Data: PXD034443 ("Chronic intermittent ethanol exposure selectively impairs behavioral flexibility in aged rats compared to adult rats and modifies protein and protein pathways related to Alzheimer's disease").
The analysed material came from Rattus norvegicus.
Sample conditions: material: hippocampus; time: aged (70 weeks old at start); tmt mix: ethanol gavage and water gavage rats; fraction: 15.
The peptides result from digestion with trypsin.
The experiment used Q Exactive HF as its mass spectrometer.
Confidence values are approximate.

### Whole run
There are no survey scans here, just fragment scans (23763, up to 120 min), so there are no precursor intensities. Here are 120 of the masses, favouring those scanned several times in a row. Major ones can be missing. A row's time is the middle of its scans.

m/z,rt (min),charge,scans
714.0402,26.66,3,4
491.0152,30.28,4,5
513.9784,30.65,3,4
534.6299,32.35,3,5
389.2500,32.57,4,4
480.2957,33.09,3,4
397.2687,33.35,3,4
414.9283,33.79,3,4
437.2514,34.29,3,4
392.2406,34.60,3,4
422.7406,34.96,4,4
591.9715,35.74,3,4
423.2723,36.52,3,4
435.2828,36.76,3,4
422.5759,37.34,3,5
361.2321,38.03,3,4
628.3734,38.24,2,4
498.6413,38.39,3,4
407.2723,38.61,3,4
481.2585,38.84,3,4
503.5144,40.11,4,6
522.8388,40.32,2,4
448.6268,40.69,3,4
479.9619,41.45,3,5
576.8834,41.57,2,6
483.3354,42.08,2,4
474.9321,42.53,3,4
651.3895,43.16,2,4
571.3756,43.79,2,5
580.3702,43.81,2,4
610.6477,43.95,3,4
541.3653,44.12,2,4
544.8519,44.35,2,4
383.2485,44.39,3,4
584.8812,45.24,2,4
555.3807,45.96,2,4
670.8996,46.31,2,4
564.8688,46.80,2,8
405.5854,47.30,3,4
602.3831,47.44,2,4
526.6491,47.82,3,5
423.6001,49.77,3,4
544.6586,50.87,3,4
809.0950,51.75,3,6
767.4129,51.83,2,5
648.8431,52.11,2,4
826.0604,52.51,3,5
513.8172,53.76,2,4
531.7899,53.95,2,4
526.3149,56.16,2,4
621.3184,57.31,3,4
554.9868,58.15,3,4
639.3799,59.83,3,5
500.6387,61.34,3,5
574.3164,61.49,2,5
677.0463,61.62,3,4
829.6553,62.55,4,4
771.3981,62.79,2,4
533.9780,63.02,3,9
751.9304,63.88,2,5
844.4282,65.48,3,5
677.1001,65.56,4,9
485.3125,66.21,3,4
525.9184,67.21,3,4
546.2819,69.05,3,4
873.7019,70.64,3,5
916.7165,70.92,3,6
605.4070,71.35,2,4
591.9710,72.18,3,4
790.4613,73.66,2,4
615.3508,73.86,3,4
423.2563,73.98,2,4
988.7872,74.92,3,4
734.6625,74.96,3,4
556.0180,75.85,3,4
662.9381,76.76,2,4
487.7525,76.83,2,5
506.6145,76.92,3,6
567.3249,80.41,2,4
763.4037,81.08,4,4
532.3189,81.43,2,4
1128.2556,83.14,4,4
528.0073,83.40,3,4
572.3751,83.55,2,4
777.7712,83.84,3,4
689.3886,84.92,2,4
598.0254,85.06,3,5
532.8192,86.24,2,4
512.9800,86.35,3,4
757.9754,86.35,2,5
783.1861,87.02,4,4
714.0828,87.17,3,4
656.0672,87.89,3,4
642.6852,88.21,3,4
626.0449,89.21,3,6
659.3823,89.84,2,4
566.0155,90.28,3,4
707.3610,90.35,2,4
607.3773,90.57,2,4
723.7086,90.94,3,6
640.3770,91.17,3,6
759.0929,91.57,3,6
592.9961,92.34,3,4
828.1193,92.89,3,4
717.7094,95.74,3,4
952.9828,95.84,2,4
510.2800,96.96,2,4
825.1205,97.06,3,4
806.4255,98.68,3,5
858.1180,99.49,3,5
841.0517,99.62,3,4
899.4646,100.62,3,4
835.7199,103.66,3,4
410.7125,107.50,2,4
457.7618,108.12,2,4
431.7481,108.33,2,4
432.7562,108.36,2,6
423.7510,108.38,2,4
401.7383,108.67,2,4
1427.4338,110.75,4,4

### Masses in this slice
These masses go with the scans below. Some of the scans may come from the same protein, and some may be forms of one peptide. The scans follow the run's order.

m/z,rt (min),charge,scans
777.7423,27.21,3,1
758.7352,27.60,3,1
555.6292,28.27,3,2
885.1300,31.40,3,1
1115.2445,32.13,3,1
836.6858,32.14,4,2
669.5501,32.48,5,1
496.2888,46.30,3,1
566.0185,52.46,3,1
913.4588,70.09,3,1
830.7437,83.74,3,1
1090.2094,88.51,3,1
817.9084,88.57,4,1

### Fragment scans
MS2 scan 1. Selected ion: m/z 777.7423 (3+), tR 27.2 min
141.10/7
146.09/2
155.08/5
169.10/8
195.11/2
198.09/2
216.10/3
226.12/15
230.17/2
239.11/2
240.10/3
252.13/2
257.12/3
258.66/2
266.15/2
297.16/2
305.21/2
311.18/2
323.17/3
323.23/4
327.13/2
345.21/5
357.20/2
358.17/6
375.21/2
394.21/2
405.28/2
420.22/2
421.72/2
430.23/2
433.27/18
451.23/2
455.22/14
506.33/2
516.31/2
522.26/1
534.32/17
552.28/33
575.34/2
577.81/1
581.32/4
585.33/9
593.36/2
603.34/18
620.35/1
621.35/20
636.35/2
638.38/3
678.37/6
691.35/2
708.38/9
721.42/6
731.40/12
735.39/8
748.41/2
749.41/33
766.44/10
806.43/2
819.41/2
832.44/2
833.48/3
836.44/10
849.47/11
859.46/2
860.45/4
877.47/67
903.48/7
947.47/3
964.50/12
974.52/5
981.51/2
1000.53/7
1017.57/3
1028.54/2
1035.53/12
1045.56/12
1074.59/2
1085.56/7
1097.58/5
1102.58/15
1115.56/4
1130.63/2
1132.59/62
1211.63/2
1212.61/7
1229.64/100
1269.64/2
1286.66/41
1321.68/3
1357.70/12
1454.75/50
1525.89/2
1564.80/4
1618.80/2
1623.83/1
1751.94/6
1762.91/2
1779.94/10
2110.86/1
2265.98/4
Top candidate: [TMTpro]-QTSQQPAGPPAQQRPPPQGG (very high, 99%)
From: Synapsin-1 (Syn1, P09951)
Matched peaks: 1229.64 is y12, 877.47 is b5, 1132.59 is y11, 1454.75 is y15, 1286.66 is y13, 552.28 is y6, 749.41 is b4, 621.35 is b3, 433.27 is b1, 603.34 is b3-H2O, 534.32 is b2, 1102.58 is b8, 226.12 is QP internal, 455.22 is y5, 964.50 is y9, 1357.70 is y14, 1045.56 is b7, 1035.53 is y10, 731.40 is b4-H2O, 849.47 is a5, 836.44 is y8, 1779.94 is b14, 708.38 is y7, 169.10 is PA internal, 141.10 is PA-CO internal, 1212.61 is y12-NH3, 1085.56 is b8-NH3, 1751.94 is a14, 721.42 is a4, 678.37 is PPAQQR internal, 358.17 is y4, 974.52 is b6, 155.08 is GP internal, 581.32 is PAQQR internal, 1115.56 is y11-NH3, 860.45 is b5-NH3, 947.47 is y9-NH3, 257.12 is QQ internal, 323.17 is PPQ internal, 216.10 is SQ internal, 1017.57 is a7, 394.21 is PPAQ internal, 593.36 is a3, 516.31 is b2-H2O, 305.21 is cleaved tag, 420.22 is PPPQ internal, 1269.64 is y13-NH3, 195.11 is PP internal, 252.13 is GPP internal, 266.15 is PPA internal, 819.41 is y8-NH3, 859.46 is b5-H2O, 506.33 is a2, 297.16 is QPA internal, 198.09 is SQ-H2O internal, 691.35 is y7-NH3, 1074.59 is a8, 405.28 is a1, 1028.54 is b7-NH3, 1762.91 is b14-NH3, 1623.83 is b13, 522.26 is PPAQQ internal

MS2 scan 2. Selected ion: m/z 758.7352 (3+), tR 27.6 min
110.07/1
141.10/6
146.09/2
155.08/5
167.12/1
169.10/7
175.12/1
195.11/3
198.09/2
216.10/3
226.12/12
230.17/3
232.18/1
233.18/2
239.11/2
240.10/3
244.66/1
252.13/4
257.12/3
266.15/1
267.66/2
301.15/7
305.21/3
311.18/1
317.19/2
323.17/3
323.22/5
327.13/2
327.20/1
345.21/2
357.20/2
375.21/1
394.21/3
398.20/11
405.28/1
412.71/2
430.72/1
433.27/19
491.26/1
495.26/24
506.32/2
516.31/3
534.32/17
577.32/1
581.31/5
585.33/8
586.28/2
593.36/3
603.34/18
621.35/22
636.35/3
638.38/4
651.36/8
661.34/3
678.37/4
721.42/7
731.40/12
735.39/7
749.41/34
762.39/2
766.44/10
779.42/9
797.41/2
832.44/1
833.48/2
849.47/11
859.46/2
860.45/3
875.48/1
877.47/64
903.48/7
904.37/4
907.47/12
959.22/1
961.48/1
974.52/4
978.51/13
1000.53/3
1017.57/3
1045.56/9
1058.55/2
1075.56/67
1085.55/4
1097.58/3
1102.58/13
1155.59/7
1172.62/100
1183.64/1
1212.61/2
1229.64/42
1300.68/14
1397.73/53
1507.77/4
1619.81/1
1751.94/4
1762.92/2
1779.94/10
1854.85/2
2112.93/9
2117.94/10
Compared with scan 1, the neutral mass is about 57.02 Da lighter. Shared peaks include scan 1's b2, b3, b4, b5, b6, b7, b8 and b14. Shifted by that mass: that scan's y4 to 301.15 (y3 here), y5 to 398.20 (y4 here), y6 to 495.26 (y5 here), y7 to 651.36 (y6 here), y8 to 779.42 (y7 here).
Top candidate: [TMTpro]-QTSQQPAGPPAQQRPPPQG (very high, 99%)
From: Synapsin-1 (Syn1, P09951)
Matched peaks: 1172.62 is y11, 1075.56 is y10, 877.47 is b5, 1397.73 is y14, 1229.64 is y12, 749.41 is b4, 495.26 is y5, 621.35 is b3, 433.27 is b1, 603.34 is b3-H2O, 534.32 is b2, 1300.68 is y13, 978.51 is y9, 1102.58 is b8, 731.40 is b4-H2O, 226.12 is QP internal, 907.47 is y8, 398.20 is y4, 849.47 is a5, 1779.94 is b14, 779.42 is y7, 1045.56 is b7, 651.36 is y6, 721.42 is a4, 301.15 is y3, 169.10 is PA internal, 1155.59 is y11-NH3, 141.10 is PA-CO internal, 581.31 is PAQQR internal, 155.08 is GP internal, 678.37 is PPAQQR internal, 974.52 is b6, 1751.94 is a14, 1085.55 is b8-NH3, 252.13 is GPP internal, 516.31 is b2-H2O, 305.21 is cleaved tag, 216.10 is SQ internal, 860.45 is b5-NH3, 394.21 is PPAQ internal, 195.11 is PP internal, 257.12 is QQ internal, 323.17 is PPQ internal, 1017.57 is a7, 593.36 is a3, 859.46 is b5-H2O, 506.32 is a2, 198.09 is SQ-H2O internal, 762.39 is y7-NH3, 1212.61 is y12-NH3, 1762.92 is b14-NH3, 266.15 is PPA internal, 961.48 is y9-NH3, 405.28 is a1, 491.26 is PAGPPA internal, 167.12 is PP-CO internal

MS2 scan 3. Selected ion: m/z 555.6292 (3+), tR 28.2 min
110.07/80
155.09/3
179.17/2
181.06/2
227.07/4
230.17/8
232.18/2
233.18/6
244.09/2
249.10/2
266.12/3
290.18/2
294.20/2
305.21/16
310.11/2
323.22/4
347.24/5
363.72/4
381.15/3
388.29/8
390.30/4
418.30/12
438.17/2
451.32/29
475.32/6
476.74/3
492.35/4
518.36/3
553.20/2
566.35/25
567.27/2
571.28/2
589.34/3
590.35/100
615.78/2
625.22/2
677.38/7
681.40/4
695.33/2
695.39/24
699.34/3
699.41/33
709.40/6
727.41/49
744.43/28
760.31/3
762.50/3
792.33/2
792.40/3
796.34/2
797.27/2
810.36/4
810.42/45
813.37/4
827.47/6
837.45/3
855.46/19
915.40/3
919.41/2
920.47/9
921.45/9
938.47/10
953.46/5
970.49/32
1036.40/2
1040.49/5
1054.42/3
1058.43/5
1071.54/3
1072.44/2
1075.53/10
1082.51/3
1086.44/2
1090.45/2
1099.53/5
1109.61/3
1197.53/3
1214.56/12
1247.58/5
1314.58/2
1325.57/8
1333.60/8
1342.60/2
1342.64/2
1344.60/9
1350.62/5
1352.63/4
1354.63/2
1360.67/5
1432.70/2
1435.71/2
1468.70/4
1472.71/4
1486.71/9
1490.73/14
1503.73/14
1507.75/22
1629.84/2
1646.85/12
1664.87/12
Top candidate: [TMTpro]-IGDHQDEDK[TMTpro] (very high, 99%)
From: Synapsin-1 (Syn1, P09951)
Matched peaks: 590.35 is b3, 110.07 is imm. H, 727.41 is b4, 810.42 is y4, 699.41 is a4, 970.49 is b6, 451.32 is y1, 566.35 is y2, 695.39 is y3, 855.46 is b5, 305.21 is cleaved tag, 1214.56 is b8, 418.30 is b1, 1664.87 is prec, 1075.53 is y6, 938.47 is y5, 920.47 is y5-H2O, 921.45 is y5-NH3, 677.38 is y3-H2O, 475.32 is b2, 709.40 is b4-H2O, 827.47 is a5, 953.46 is b6-NH3, 1099.53 is b7, 1247.58 is y8, 390.30 is a1, 381.15 is DHQ internal, 266.12 is HQ internal, 476.74 is b6-H2O++, 792.40 is y4-H2O, 1197.53 is b8-NH3, 1071.54 is a7, 837.45 is b5-H2O, 1082.51 is b7-NH3, 244.09 is QD internal, 615.78 is y8-NH3++, 310.11 is GDH internal, 438.17 is GDHQ internal

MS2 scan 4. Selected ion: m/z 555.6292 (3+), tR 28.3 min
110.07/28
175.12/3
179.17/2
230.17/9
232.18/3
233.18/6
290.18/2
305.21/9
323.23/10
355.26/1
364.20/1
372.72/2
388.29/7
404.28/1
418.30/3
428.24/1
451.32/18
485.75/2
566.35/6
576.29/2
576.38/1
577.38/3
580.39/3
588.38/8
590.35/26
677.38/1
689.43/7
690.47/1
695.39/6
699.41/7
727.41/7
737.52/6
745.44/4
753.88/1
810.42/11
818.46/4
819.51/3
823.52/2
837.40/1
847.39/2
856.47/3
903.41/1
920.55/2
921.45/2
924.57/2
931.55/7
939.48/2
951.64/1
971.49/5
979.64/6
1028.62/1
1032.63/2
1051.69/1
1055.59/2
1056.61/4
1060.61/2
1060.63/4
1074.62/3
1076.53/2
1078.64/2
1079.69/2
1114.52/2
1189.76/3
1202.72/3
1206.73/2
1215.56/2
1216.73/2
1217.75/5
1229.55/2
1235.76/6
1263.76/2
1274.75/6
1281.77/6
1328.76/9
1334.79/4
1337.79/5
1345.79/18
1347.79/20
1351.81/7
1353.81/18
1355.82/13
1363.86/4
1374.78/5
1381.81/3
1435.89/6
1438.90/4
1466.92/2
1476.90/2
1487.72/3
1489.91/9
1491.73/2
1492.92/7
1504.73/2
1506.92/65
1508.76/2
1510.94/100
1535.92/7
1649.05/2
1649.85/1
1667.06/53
Same precursor as scan 3 and at about the same time. Recurring here: scan 3's b1, b3, b4, y1, y2, y3 and y4.
Top candidate: [TMTpro]-IGDHQDEDK[TMTpro] (very high, 99%)
From: Synapsin-1 (Syn1, P09951)
Matched peaks: 110.07 is imm. H, 590.35 is b3, 451.32 is y1, 810.42 is y4, 305.21 is cleaved tag, 727.41 is b4, 699.41 is a4, 695.39 is y3, 566.35 is y2, 418.30 is b1, 921.45 is y5-NH3, 485.75 is b6++, 364.20 is b4++, 677.38 is y3-H2O, 428.24 is b5++

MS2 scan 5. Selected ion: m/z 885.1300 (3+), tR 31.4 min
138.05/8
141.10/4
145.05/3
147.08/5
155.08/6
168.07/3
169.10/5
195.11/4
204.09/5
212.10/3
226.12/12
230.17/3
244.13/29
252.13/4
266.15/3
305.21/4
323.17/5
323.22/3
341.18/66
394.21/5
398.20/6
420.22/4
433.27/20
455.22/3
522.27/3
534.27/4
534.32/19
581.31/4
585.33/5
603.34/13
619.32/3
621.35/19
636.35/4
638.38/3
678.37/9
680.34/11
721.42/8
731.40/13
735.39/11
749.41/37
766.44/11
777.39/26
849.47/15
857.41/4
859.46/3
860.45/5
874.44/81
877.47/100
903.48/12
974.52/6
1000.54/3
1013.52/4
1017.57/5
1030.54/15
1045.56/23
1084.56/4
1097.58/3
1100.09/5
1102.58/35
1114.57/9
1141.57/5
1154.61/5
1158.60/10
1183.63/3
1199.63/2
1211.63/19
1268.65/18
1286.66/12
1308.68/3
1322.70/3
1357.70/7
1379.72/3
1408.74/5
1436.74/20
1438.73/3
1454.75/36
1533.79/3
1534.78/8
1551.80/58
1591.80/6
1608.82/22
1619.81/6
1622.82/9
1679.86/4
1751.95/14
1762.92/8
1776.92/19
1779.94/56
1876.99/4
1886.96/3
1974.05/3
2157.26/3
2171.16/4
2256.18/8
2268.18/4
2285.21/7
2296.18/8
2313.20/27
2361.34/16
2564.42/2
Compared with scan 1, this peptide measures about 322.16 Da heavier. Shared peaks include scan 1's b2, b3, b4, b5, b6, b7, b8 and b14. Shifted by that mass: that scan's y4 to 680.34 (y7 here), y5 to 777.39 (y8 here), y6 to 874.44 (y9 here), y7 to 1030.54 (y10 here), y8 to 1158.60 (y11 here).
Top candidate: [TMTpro]-QTSQQPAGPPAQQRPPPQGGPPQ (very high, 99%)
From: Synapsin-1 (Syn1, P09951)
Matched peaks: 877.47 is b5, 874.44 is y9, 341.18 is y3, 1551.80 is y15, 1779.94 is b14, 749.41 is b4, 1454.75 is y14, 1102.58 is b8, 244.13 is y2, 2313.20 is b20, 777.39 is y8, 1045.56 is b7, 1608.82 is y16, 433.27 is b1, 1776.92 is y18, 621.35 is b3, 534.32 is b2, 1030.54 is y10, 849.47 is a5, 1751.95 is a14, 731.40 is b4-H2O, 603.34 is b3-H2O, 1286.66 is y12, 226.12 is y2-H2O, 680.34 is y7, 1158.60 is y11, 678.37 is PPAQQR internal, 721.42 is a4, 2256.18 is b19, 1762.92 is b14-NH3, 2296.18 is b20-NH3, 1534.78 is y15-NH3, 1357.70 is y13, 2285.21 is a20, 974.52 is b6, 155.08 is GP internal, 398.20 is y4, 1591.80 is y16-NH3, 1100.09 is b18++, 860.45 is b5-NH3, 323.17 is y3-H2O, 394.21 is PPAQ internal, 147.08 is y1, 1017.57 is a7, 169.10 is PA internal, 1141.57 is y11-NH3, 581.31 is PAQQR internal, 141.10 is PA-CO internal, 420.22 is PPPQ internal, 195.11 is PP internal, 252.13 is GPP internal, 1876.99 is b15, 1679.86 is y17, 305.21 is cleaved tag, 534.27 is PPPQGG internal, 1013.52 is y10-NH3, 857.41 is y9-NH3, 455.22 is y5, 266.15 is PPA internal, 522.27 is PPAQQ internal, 859.46 is b5-H2O, 1974.05 is b16, 212.10 is GGP internal, 1199.63 is b9

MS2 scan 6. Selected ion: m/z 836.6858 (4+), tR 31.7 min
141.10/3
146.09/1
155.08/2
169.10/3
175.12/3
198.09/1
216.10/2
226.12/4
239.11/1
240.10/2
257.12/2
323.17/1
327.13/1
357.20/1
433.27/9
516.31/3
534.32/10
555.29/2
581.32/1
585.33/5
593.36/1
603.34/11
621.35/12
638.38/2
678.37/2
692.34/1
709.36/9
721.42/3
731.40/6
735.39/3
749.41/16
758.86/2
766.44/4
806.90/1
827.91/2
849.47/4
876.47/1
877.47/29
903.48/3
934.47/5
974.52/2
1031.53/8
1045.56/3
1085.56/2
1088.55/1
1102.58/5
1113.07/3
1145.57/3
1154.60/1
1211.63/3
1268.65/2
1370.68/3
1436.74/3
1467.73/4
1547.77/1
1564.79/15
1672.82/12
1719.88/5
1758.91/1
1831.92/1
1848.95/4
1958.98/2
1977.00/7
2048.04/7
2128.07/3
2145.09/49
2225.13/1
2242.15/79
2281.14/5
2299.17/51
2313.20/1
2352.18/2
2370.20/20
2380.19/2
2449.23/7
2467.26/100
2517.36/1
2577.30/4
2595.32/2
Compared with scan 5, the neutral mass is about 690.35 Da heavier. Recurring here: that scan's b2, b3, b4, b5, b6, b7, b8 and b20. Moved by the same mass: that scan's y2 to 934.47 (y9 here), y3 to 1031.53 (y10 here), y4 to 1088.55 (y11 here), y5 to 1145.57 (y12 here), y7 to 1370.68 (y14 here).
Top candidate: [TMTpro]-QTSQQPAGPPAQQRPPPQGGPPQPGPGPQ[Deamidated]R (high, 95%)
From: Synapsin-1 (Syn1, P09951)
Matched peaks: 2467.26 is y25, 2242.15 is y22, 2299.17 is y23, 2145.09 is y21, 877.47 is b5, 2370.20 is y24, 749.41 is b4, 1564.79 is y16, 621.35 is b3, 603.34 is b3-H2O, 534.32 is b2, 433.27 is b1, 709.36 is y7, 1031.53 is y10, 2048.04 is y20, 1977.00 is y19, 731.40 is b4-H2O, 934.47 is y9, 1102.58 is b8, 226.12 is QP internal, 849.47 is a5, 1467.73 is y15, 1848.95 is y18, 1145.57 is y12, 1045.56 is b7, 1113.07 is y22-NH3++, 141.10 is PA-CO internal, 2128.07 is y21-NH3, 721.42 is a4, 1370.68 is y14, 175.12 is y1, 169.10 is PA internal, 516.31 is b2-H2O, 2595.32 is y26, 555.29 is y5, 974.52 is b6, 257.12 is QQ internal, 1085.56 is b8-NH3, 678.37 is PPAQQR internal, 216.10 is SQ internal, 155.08 is GP internal, 581.32 is PAQQR internal, 323.17 is PPQ internal, 692.34 is y7-NH3, 1831.92 is y18-NH3, 593.36 is a3, 1088.55 is y11, 2225.13 is y22-NH3, 198.09 is SQ-H2O internal, 1547.77 is y16-NH3, 2313.20 is b20

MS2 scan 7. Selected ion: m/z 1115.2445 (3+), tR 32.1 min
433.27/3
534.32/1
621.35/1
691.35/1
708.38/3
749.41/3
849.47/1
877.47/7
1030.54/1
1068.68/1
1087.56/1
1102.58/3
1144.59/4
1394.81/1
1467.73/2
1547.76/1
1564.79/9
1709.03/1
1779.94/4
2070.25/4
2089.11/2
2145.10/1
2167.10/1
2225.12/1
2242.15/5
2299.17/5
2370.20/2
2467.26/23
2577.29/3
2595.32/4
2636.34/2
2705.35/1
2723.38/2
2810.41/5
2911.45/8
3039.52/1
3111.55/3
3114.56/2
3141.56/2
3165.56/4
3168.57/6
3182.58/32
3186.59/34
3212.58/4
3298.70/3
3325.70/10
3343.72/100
Same neutral mass as scan 6, in a different charge state and at about the same time. A modification may sit on another residue here, which would move the fragments between the two sites. The peaks in common include that scan's y15, y16, y21, y22, y23, y24, y25 and y26.
Top candidate: [TMTpro]-QTSQQPAGPPAQQRPPPQ[Deamidated]GGPPQPGPGPQR (high, 95%)
From: Synapsin-1 (Syn1, P09951)
Matched peaks: 3343.72 is prec, 2467.26 is y25, 1564.79 is y16, 2911.45 is y29, 877.47 is b5, 2242.15 is y22, 2299.17 is y23, 2810.41 is y28, 1779.94 is b14, 1144.59 is y12, 2595.32 is y26, 433.27 is b1, 1102.58 is b8, 749.41 is b4, 708.38 is y7, 2370.20 is y24, 2723.38 is y27, 2636.34 is b23, 1467.73 is y15, 1030.54 is y10, 1087.56 is y11, 849.47 is a5, 534.32 is b2, 1547.76 is y16-NH3, 2145.10 is y21, 691.35 is y7-NH3, 2225.12 is y22-NH3, 621.35 is b3

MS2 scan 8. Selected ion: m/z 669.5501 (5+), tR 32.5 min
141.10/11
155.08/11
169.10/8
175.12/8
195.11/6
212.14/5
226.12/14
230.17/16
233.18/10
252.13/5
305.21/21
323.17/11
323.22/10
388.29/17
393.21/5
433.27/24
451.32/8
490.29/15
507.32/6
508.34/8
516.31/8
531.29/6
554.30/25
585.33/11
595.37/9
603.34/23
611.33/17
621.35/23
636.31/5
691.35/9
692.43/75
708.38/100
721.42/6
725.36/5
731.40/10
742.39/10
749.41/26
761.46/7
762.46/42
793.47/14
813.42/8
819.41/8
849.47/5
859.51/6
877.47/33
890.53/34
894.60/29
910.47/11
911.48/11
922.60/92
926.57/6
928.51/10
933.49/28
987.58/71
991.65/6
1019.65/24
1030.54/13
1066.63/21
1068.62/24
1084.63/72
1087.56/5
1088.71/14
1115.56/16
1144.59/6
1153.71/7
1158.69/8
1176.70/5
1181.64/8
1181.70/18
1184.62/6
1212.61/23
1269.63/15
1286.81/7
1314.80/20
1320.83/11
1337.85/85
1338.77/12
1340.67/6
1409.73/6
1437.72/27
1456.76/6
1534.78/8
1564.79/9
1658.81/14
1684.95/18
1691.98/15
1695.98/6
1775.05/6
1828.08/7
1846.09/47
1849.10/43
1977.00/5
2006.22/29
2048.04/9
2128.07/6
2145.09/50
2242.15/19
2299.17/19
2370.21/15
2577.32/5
The same neutral mass as scan 6, in a different charge state. A modification may sit on another residue here, which would move the fragments between the two sites. Recurring here: that scan's y1, y16, y19, y20, y21, y22, y23 and y24.
Top candidate: [TMTpro]-QTSQQPAGPPAQQRPPPQ[Deamidated]GGPPQPGPGPQR (low, 50%); or [TMTpro]-QTSQQPAGPPAQQ[Deamidated]RPPPQGGPPQPGPGPQR (very low, 20%); or [TMTpro]-QTSQQPAGPPAQ[Deamidated]QRPPPQGGPPQPGPGPQR (very low, 20%)
The site of the modification is ambiguous.
From: Synapsin-1 (Syn1, P09951)
Matched peaks under the best match: 708.38 is y7, 2145.09 is y21, 877.47 is b5, 933.49 is y9, 749.41 is b4, 554.30 is y5, 433.27 is b1, 621.35 is b3, 603.34 is b3-H2O, 305.21 is cleaved tag, 2299.17 is y23, 2242.15 is y22, 611.33 is y6, 2370.21 is y24, 226.12 is PAG internal, 1030.54 is y10, 323.17 is PPQ internal, 731.40 is b4-H2O, 691.35 is y7-NH3, 1564.79 is y16, 2048.04 is y20, 516.31 is b2-H2O, 819.41 is y8-NH3, 175.12 is y1, 721.42 is a4, 2128.07 is y21-NH3, 1144.59 is y12, 849.47 is a5, 1087.56 is y11, 1977.00 is y19, 252.13 is GPP internal

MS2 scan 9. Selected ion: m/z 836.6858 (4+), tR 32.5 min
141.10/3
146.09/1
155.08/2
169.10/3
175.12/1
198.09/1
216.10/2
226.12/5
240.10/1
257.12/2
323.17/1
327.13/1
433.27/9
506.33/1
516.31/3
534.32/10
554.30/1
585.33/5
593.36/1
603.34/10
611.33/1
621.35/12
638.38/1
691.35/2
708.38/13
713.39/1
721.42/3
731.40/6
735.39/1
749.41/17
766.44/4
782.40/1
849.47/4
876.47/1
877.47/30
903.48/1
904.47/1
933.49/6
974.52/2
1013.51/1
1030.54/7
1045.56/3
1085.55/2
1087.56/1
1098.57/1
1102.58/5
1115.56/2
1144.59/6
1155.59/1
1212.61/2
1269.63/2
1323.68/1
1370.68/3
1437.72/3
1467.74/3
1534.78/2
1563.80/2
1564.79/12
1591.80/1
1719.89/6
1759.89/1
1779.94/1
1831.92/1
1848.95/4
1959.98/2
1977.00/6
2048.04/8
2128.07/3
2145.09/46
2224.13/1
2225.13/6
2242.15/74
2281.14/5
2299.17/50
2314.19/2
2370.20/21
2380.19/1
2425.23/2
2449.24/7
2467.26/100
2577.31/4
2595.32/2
The same precursor as scan 6. A modification may sit on another residue here, which would move the fragments between the two sites. Shared peaks include scan 6's y19, y20, y21, y22, y23, y24, y25 and y26.
Top candidate: [TMTpro]-QTSQQPAGPPAQQRPPPQ[Deamidated]GGPPQPGPGPQR (high, 95%)
From: Synapsin-1 (Syn1, P09951)
Matched peaks: 2467.26 is y25, 2242.15 is y22, 2299.17 is y23, 2145.09 is y21, 877.47 is b5, 2370.20 is y24, 749.41 is b4, 708.38 is y7, 621.35 is b3, 1564.79 is y16, 534.32 is b2, 603.34 is b3-H2O, 433.27 is b1, 2048.04 is y20, 1030.54 is y10, 2225.13 is y22-NH3, 731.40 is b4-H2O, 933.49 is y9, 1977.00 is y19, 1144.59 is y12, 1102.58 is b8, 226.12 is QP internal, 1848.95 is y18, 849.47 is a5, 141.10 is PA-CO internal, 1045.56 is b7, 169.10 is PA internal, 1370.68 is y14, 2128.07 is y21-NH3, 721.42 is a4, 516.31 is b2-H2O, 1467.74 is y15, 691.35 is y7-NH3, 2595.32 is y26, 974.52 is b6, 155.08 is GP internal, 257.12 is QQ internal, 216.10 is SQ internal, 1959.98 is y19-NH3, 2314.19 is b20, 1085.55 is b8-NH3, 175.12 is y1, 554.30 is y5, 1013.51 is y10-NH3, 323.17 is PPQ internal, 506.33 is a2, 1087.56 is y11, 1779.94 is b14, 611.33 is y6, 1831.92 is y18-NH3, 198.09 is SQ-H2O internal, 593.36 is a3

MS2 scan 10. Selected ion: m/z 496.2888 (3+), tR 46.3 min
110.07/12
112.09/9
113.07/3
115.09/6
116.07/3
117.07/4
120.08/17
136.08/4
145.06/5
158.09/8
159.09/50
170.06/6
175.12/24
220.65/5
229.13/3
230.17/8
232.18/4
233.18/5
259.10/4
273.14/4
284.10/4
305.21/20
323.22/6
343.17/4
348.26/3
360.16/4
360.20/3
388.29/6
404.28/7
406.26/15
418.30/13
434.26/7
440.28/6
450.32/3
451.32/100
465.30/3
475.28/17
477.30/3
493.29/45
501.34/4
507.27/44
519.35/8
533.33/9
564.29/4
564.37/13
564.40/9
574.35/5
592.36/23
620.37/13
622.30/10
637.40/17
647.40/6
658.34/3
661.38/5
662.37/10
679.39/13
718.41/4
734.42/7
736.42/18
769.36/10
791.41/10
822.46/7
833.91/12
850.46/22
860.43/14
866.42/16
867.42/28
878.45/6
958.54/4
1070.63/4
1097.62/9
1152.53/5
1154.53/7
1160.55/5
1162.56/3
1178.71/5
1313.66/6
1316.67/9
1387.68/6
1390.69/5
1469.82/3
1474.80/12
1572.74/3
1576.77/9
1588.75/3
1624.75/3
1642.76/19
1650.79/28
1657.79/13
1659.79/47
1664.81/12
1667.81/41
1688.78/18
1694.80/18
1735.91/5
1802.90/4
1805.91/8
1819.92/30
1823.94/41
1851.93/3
Top candidate: [TMTpro]-TSVSGNWK[TMTpro] (very high, 99%)
From: Synapsin-1 (Syn1, P09951)
Matched peaks: 451.32 is y1, 159.09 is imm. W, 493.29 is b2, 592.36 is b3, 850.46 is b6, 305.21 is cleaved tag, 736.42 is b5, 475.28 is b2-H2O, 637.40 is y2, 406.26 is b1, 620.37 is y2-NH3, 679.39 is b4, 564.37 is a3, 734.42 is y3-NH3, 822.46 is a6, 574.35 is b3-H2O, 661.38 is b4-H2O, 718.41 is b5-H2O, 259.10 is SGN internal, 465.30 is a2

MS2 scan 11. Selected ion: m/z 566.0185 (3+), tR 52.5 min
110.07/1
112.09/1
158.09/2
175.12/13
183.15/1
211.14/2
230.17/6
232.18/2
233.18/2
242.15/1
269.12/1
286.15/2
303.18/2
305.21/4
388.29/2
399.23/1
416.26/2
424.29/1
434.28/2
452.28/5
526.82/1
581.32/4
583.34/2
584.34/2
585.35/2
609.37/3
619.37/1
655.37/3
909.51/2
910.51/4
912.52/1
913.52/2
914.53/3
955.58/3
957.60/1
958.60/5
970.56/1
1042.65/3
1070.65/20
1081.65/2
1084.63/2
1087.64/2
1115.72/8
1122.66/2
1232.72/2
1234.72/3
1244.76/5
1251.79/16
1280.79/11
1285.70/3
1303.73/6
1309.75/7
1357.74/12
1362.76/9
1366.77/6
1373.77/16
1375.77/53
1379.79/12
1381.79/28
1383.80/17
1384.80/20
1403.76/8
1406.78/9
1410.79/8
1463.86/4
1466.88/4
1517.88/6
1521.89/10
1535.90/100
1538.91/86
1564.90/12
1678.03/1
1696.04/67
Top candidate: [TMTpro]-FEGK[TMTpro]PLLQR (high, 90%)
From: BolA family member 2 (AABR07034928.1, A0A8I6B1N2)
Matched peaks: 1696.04 is prec, 1070.65 is b4, 175.12 is y1, 1280.79 is b6, 1115.72 is y7, 1244.76 is y8, 452.28 is b1, 581.32 is b2, 305.21 is cleaved tag, 609.37 is y5-NH3, 1042.65 is a4, 286.15 is y2-NH3, 303.18 is y2, 158.09 is y1-NH3, 416.26 is y3, 424.29 is a1, 112.09 is imm. R-NH3, 399.23 is y3-NH3, 526.82 is b4-H2O++

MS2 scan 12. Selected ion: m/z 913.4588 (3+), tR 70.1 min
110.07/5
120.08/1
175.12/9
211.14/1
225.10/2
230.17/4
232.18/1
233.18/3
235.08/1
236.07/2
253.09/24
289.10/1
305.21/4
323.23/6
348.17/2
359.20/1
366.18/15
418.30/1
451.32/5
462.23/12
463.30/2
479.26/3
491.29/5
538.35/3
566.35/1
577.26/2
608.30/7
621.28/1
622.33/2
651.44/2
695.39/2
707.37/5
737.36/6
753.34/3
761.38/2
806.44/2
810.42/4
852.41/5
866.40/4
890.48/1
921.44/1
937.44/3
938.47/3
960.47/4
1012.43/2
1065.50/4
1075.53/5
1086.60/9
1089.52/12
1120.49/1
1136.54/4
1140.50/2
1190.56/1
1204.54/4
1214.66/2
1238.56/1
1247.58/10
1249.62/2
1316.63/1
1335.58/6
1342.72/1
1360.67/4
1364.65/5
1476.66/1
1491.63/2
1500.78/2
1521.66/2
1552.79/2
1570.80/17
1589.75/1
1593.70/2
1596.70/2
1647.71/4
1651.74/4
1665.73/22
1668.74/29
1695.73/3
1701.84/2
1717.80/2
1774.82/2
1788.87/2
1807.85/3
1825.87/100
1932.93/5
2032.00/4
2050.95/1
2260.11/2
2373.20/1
Against scan 3, this peptide measures about 1073.49 Da heavier. Shared peaks include scan 3's y1, y2, y3, y4, y5, y6 and y8.
Top candidate: DHIIEVVGSSMPLIGDHQDEDK[TMTpro] (very high, 99%)
From: Synapsin-1 (Syn1, P09951)
Matched peaks: 253.09 is b2, 1570.80 is y11, 366.18 is b3, 1247.58 is y8, 608.30 is b5, 707.37 is b6, 110.07 is imm. H, 451.32 is y1, 1075.53 is y6, 1932.93 is y15, 2032.00 is y16, 1360.67 is y9, 305.21 is cleaved tag, 810.42 is y4, 479.26 is b4, 938.47 is y5, 225.10 is a2, 1701.84 is y12, 695.39 is y3, 1552.79 is y11-H2O, 2260.11 is y18, 806.44 is b7, 348.17 is b3-H2O, 1788.87 is y13, 566.35 is y2, 2373.20 is y19, 1190.56 is y7, 235.08 is b2-H2O, 921.44 is y5-NH3

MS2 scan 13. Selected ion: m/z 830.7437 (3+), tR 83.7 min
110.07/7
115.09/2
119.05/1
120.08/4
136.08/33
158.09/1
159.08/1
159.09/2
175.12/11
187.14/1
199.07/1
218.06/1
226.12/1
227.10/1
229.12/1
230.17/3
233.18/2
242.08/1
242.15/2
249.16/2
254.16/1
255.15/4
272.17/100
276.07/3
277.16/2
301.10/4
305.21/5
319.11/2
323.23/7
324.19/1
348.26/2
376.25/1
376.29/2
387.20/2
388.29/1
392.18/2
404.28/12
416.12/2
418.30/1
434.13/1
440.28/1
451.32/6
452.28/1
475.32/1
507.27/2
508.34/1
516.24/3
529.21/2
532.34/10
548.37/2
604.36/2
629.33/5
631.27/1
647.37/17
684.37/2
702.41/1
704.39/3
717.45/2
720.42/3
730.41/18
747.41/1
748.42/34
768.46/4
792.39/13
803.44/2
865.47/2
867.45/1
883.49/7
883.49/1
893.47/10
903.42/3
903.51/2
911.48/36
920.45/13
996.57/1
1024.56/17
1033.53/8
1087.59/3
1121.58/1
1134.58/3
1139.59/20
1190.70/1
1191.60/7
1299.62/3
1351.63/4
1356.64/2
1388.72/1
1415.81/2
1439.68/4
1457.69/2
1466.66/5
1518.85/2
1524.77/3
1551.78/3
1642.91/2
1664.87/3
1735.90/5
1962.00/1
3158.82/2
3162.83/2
Top candidate: [TMTpro]-VQDTYLDC[Carbamidomethyl]GTLQYLEDPR (very high, 99%)
From: Plexin C1 (Plxnc1, A0A8I5ZKT8)
Matched peaks: 272.17 is y2, 911.48 is b5, 748.42 is b4, 136.08 is imm. Y, 1139.59 is b7, 730.41 is b4-H2O, 647.37 is b3, 1024.56 is b6, 792.39 is y6, 920.45 is y7, 404.28 is b1, 175.12 is y1, 893.47 is b5-H2O, 532.34 is b2, 1033.53 is y8, 883.49 is a5, 1191.60 is y10, 629.33 is y5, 305.21 is cleaved tag, 1466.66 is y12, 301.10 is C[Carbamidomethyl]GT-H2O internal, 1439.68 is b10-H2O, 255.15 is y2-NH3, 1351.63 is y11, 1134.58 is y9, 276.07 is DC[Carbamidomethyl] internal, 903.42 is y7-NH3, 516.24 is y4, 1299.62 is b8, 720.42 is a4, 319.11 is C[Carbamidomethyl]GT internal, 1457.69 is b10, 376.29 is a1, 249.16 is YL-CO internal, 242.15 is LQ internal, 387.20 is y3, 392.18 is YLD internal, 1356.64 is b9, 277.16 is YL internal, 254.16 is y2-H2O, 218.06 is C[Carbamidomethyl]G internal, 1121.58 is b7-H2O, 996.57 is a6, 159.08 is GT internal, 229.12 is LD internal, 158.09 is y1-NH3, 434.13 is DC[Carbamidomethyl]GT internal

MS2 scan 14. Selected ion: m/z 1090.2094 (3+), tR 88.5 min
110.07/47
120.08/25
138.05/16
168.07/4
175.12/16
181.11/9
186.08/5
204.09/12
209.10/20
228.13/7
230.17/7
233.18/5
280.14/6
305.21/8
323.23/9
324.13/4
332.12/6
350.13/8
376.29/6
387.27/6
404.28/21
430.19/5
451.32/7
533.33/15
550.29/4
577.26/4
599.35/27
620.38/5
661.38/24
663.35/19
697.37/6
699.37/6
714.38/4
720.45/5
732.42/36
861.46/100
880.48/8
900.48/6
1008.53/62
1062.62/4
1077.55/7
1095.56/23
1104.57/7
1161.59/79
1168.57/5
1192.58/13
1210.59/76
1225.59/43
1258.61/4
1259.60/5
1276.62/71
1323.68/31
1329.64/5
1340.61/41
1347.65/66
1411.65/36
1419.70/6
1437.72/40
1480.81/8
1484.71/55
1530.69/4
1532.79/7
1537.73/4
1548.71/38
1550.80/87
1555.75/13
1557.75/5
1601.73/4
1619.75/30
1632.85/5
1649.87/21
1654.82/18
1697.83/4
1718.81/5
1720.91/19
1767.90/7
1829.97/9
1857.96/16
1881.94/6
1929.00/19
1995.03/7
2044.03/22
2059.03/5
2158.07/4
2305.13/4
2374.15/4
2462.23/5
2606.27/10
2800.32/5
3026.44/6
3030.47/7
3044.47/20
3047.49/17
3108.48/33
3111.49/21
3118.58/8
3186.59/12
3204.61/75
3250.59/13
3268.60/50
Top candidate: [TMTpro]-VEQAEFSDLNLVAHAN[Deamidated]GGFSVDM[Oxidation]EVLR (very high, 99%)
From: Synapsin-1 (Syn1, P09951)
Matched peaks: 861.46 is b5, 1550.80 is b11, 1161.59 is y11-CH4SO, 1210.59 is b8, 1276.62 is y12-CH4SO, 1347.65 is y13-CH4SO, 1008.53 is b6, 1484.71 is y14-CH4SO, 3268.60 is prec, 110.07 is imm. H, 1225.59 is y11, 1340.61 is y12, 1437.72 is b10, 1548.71 is y14, 1411.65 is y13, 732.42 is b4, 1323.68 is b9, 1619.75 is y15, 599.35 is y5-CH4SO, 120.08 is imm. F, 661.38 is b3, 1095.56 is b7, 2044.03 is b16, 404.28 is b1, 1649.87 is b12, 209.10 is AH internal, 1720.91 is b13, 663.35 is y5, 1929.00 is b15, 1654.82 is y16-CH4SO, 1857.96 is b14, 175.12 is y1, 533.33 is b2, 1192.58 is b8-H2O, 1555.75 is y15-CH4SO, 2606.27 is b22, 181.11 is AH-CO internal, 1829.97 is a14, 305.21 is cleaved tag, 350.13 is FSD internal, 228.13 is LN internal, 1995.03 is y19-CH4SO, 1767.90 is y17-CH4SO, 1077.55 is b7-H2O, 1532.79 is b11-H2O, 1104.57 is y10-CH4SO, 900.48 is y8-CH4SO, 387.27 is y3, 376.29 is a1, 1881.94 is y18-CH4SO, 1419.70 is b10-H2O, 332.12 is FSD-H2O internal, 280.14 is AHA internal, 1718.81 is y16, 430.19 is SDLN internal, 1632.85 is b12-NH3, 1168.57 is y10, 2059.03 is y19, 714.38 is y6-CH4SO, 324.13 is HAN[Deamidated] internal, 1530.69 is y14-H2O, 2374.15 is b20-H2O, 2158.07 is b18, 1601.73 is y15-H2O, 2305.13 is b19

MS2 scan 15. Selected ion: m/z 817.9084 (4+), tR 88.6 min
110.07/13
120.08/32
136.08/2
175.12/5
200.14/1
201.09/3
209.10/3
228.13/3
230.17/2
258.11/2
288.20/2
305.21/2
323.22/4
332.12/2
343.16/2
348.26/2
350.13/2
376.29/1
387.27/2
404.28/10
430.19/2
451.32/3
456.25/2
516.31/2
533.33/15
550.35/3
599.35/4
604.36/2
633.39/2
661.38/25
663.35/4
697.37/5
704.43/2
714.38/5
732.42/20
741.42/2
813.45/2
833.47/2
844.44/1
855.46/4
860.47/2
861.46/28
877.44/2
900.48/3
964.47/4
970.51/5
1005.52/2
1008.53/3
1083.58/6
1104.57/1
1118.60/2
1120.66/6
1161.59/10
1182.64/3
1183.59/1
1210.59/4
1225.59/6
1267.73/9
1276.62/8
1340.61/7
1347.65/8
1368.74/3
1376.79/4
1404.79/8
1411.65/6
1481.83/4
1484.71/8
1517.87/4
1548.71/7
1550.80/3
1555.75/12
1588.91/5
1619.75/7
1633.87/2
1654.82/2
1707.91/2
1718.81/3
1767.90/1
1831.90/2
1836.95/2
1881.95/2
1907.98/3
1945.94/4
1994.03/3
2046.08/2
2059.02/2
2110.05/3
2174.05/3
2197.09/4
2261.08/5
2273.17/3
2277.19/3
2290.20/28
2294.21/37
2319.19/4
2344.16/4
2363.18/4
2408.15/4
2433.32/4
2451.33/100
Same neutral mass as scan 14, at another charge and at about the same time. Recurring here: that scan's y5, y11, y12, y13, y14, y15, y16 and y19.
Top candidate: [TMTpro]-VEQAEFSDLNLVAHAN[Deamidated]GGFSVDM[Oxidation]EVLR (very high, 99%)
From: Synapsin-1 (Syn1, P09951)
Matched peaks: 120.08 is imm. F, 861.46 is b5, 661.38 is b3, 732.42 is b4, 533.33 is b2, 110.07 is imm. H, 1555.75 is y15-CH4SO, 404.28 is b1, 1161.59 is y11-CH4SO, 1276.62 is y12-CH4SO, 1347.65 is y13-CH4SO, 1484.71 is y14-CH4SO, 1548.71 is y14, 1340.61 is y12, 1619.75 is y15, 1411.65 is y13, 1225.59 is y11, 175.12 is y1, 714.38 is y6-CH4SO, 2261.08 is y21, 2197.09 is y21-CH4SO, 599.35 is y5-CH4SO, 1210.59 is b8, 1945.94 is y18, 2344.16 is y22-CH4SO, 663.35 is y5, 964.47 is y8, 2408.15 is y22, 900.48 is y8-CH4SO, 1008.53 is b6, 1718.81 is y16, 2110.05 is y20-CH4SO, 2174.05 is y20, 1550.80 is b11, 1881.95 is y18-CH4SO, 2059.02 is y19, 1654.82 is y16-CH4SO, 1831.90 is y17, 305.21 is cleaved tag, 877.44 is y7, 350.13 is FSD internal, 332.12 is FSD-H2O internal, 813.45 is y7-CH4SO, 288.20 is y2, 633.39 is a3, 343.16 is DLN internal, 704.43 is a4, 456.25 is DLNL internal, 833.47 is a5, 387.27 is y3, 430.19 is SDLN internal, 516.31 is y4, 376.29 is a1, 844.44 is b5-NH3, 1767.90 is y17-CH4SO, 1104.57 is y10-CH4SO

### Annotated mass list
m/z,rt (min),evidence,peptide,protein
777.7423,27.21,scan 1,[TMTpro]-QTSQQPAGPPAQQRPPPQGG,Syn1
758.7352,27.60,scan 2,[TMTpro]-QTSQQPAGPPAQQRPPPQG,Syn1
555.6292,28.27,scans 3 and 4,[TMTpro]-IGDHQDEDK[TMTpro],Syn1
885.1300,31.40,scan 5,[TMTpro]-QTSQQPAGPPAQQRPPPQGGPPQ,Syn1
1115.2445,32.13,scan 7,[TMTpro]-QTSQQPAGPPAQQRPPPQ[Deamidated]GGPPQPGPGPQR,Syn1
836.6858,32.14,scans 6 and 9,[TMTpro]-QTSQQPAGPPAQQRPPPQ[Deamidated]GGPPQPGPGPQR,Syn1
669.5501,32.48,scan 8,[TMTpro]-QTSQQPAGPPAQQRPPPQ[Deamidated]GGPPQPGPGPQR (site uncertain),Syn1
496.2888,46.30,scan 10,[TMTpro]-TSVSGNWK[TMTpro],Syn1
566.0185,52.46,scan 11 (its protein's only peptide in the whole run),[TMTpro]-FEGK[TMTpro]PLLQR,BolA family member 2 (A0A8I6B1N2) (rests on one peptide)
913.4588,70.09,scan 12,DHIIEVVGSSMPLIGDHQDEDK[TMTpro],Syn1
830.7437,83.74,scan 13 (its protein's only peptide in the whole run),[TMTpro]-VQDTYLDC[Carbamidomethyl]GTLQYLEDPR,Plxnc1 (rests on one peptide)
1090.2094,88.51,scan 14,[TMTpro]-VEQAEFSDLNLVAHAN[Deamidated]GGFSVDM[Oxidation]EVLR,Syn1
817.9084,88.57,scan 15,[TMTpro]-VEQAEFSDLNLVAHAN[Deamidated]GGFSVDM[Oxidation]EVLR,Syn1

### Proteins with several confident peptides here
- Scans 1, 2, 3, 4, 5, 6, 7, 8, 9, 10, 12, 14 and 15: 8 peptides of Synapsin-1 (Syn1, P09951). These scans cover residues 143-169, 329-336, 382-403 and 445-474 of its 704 residues.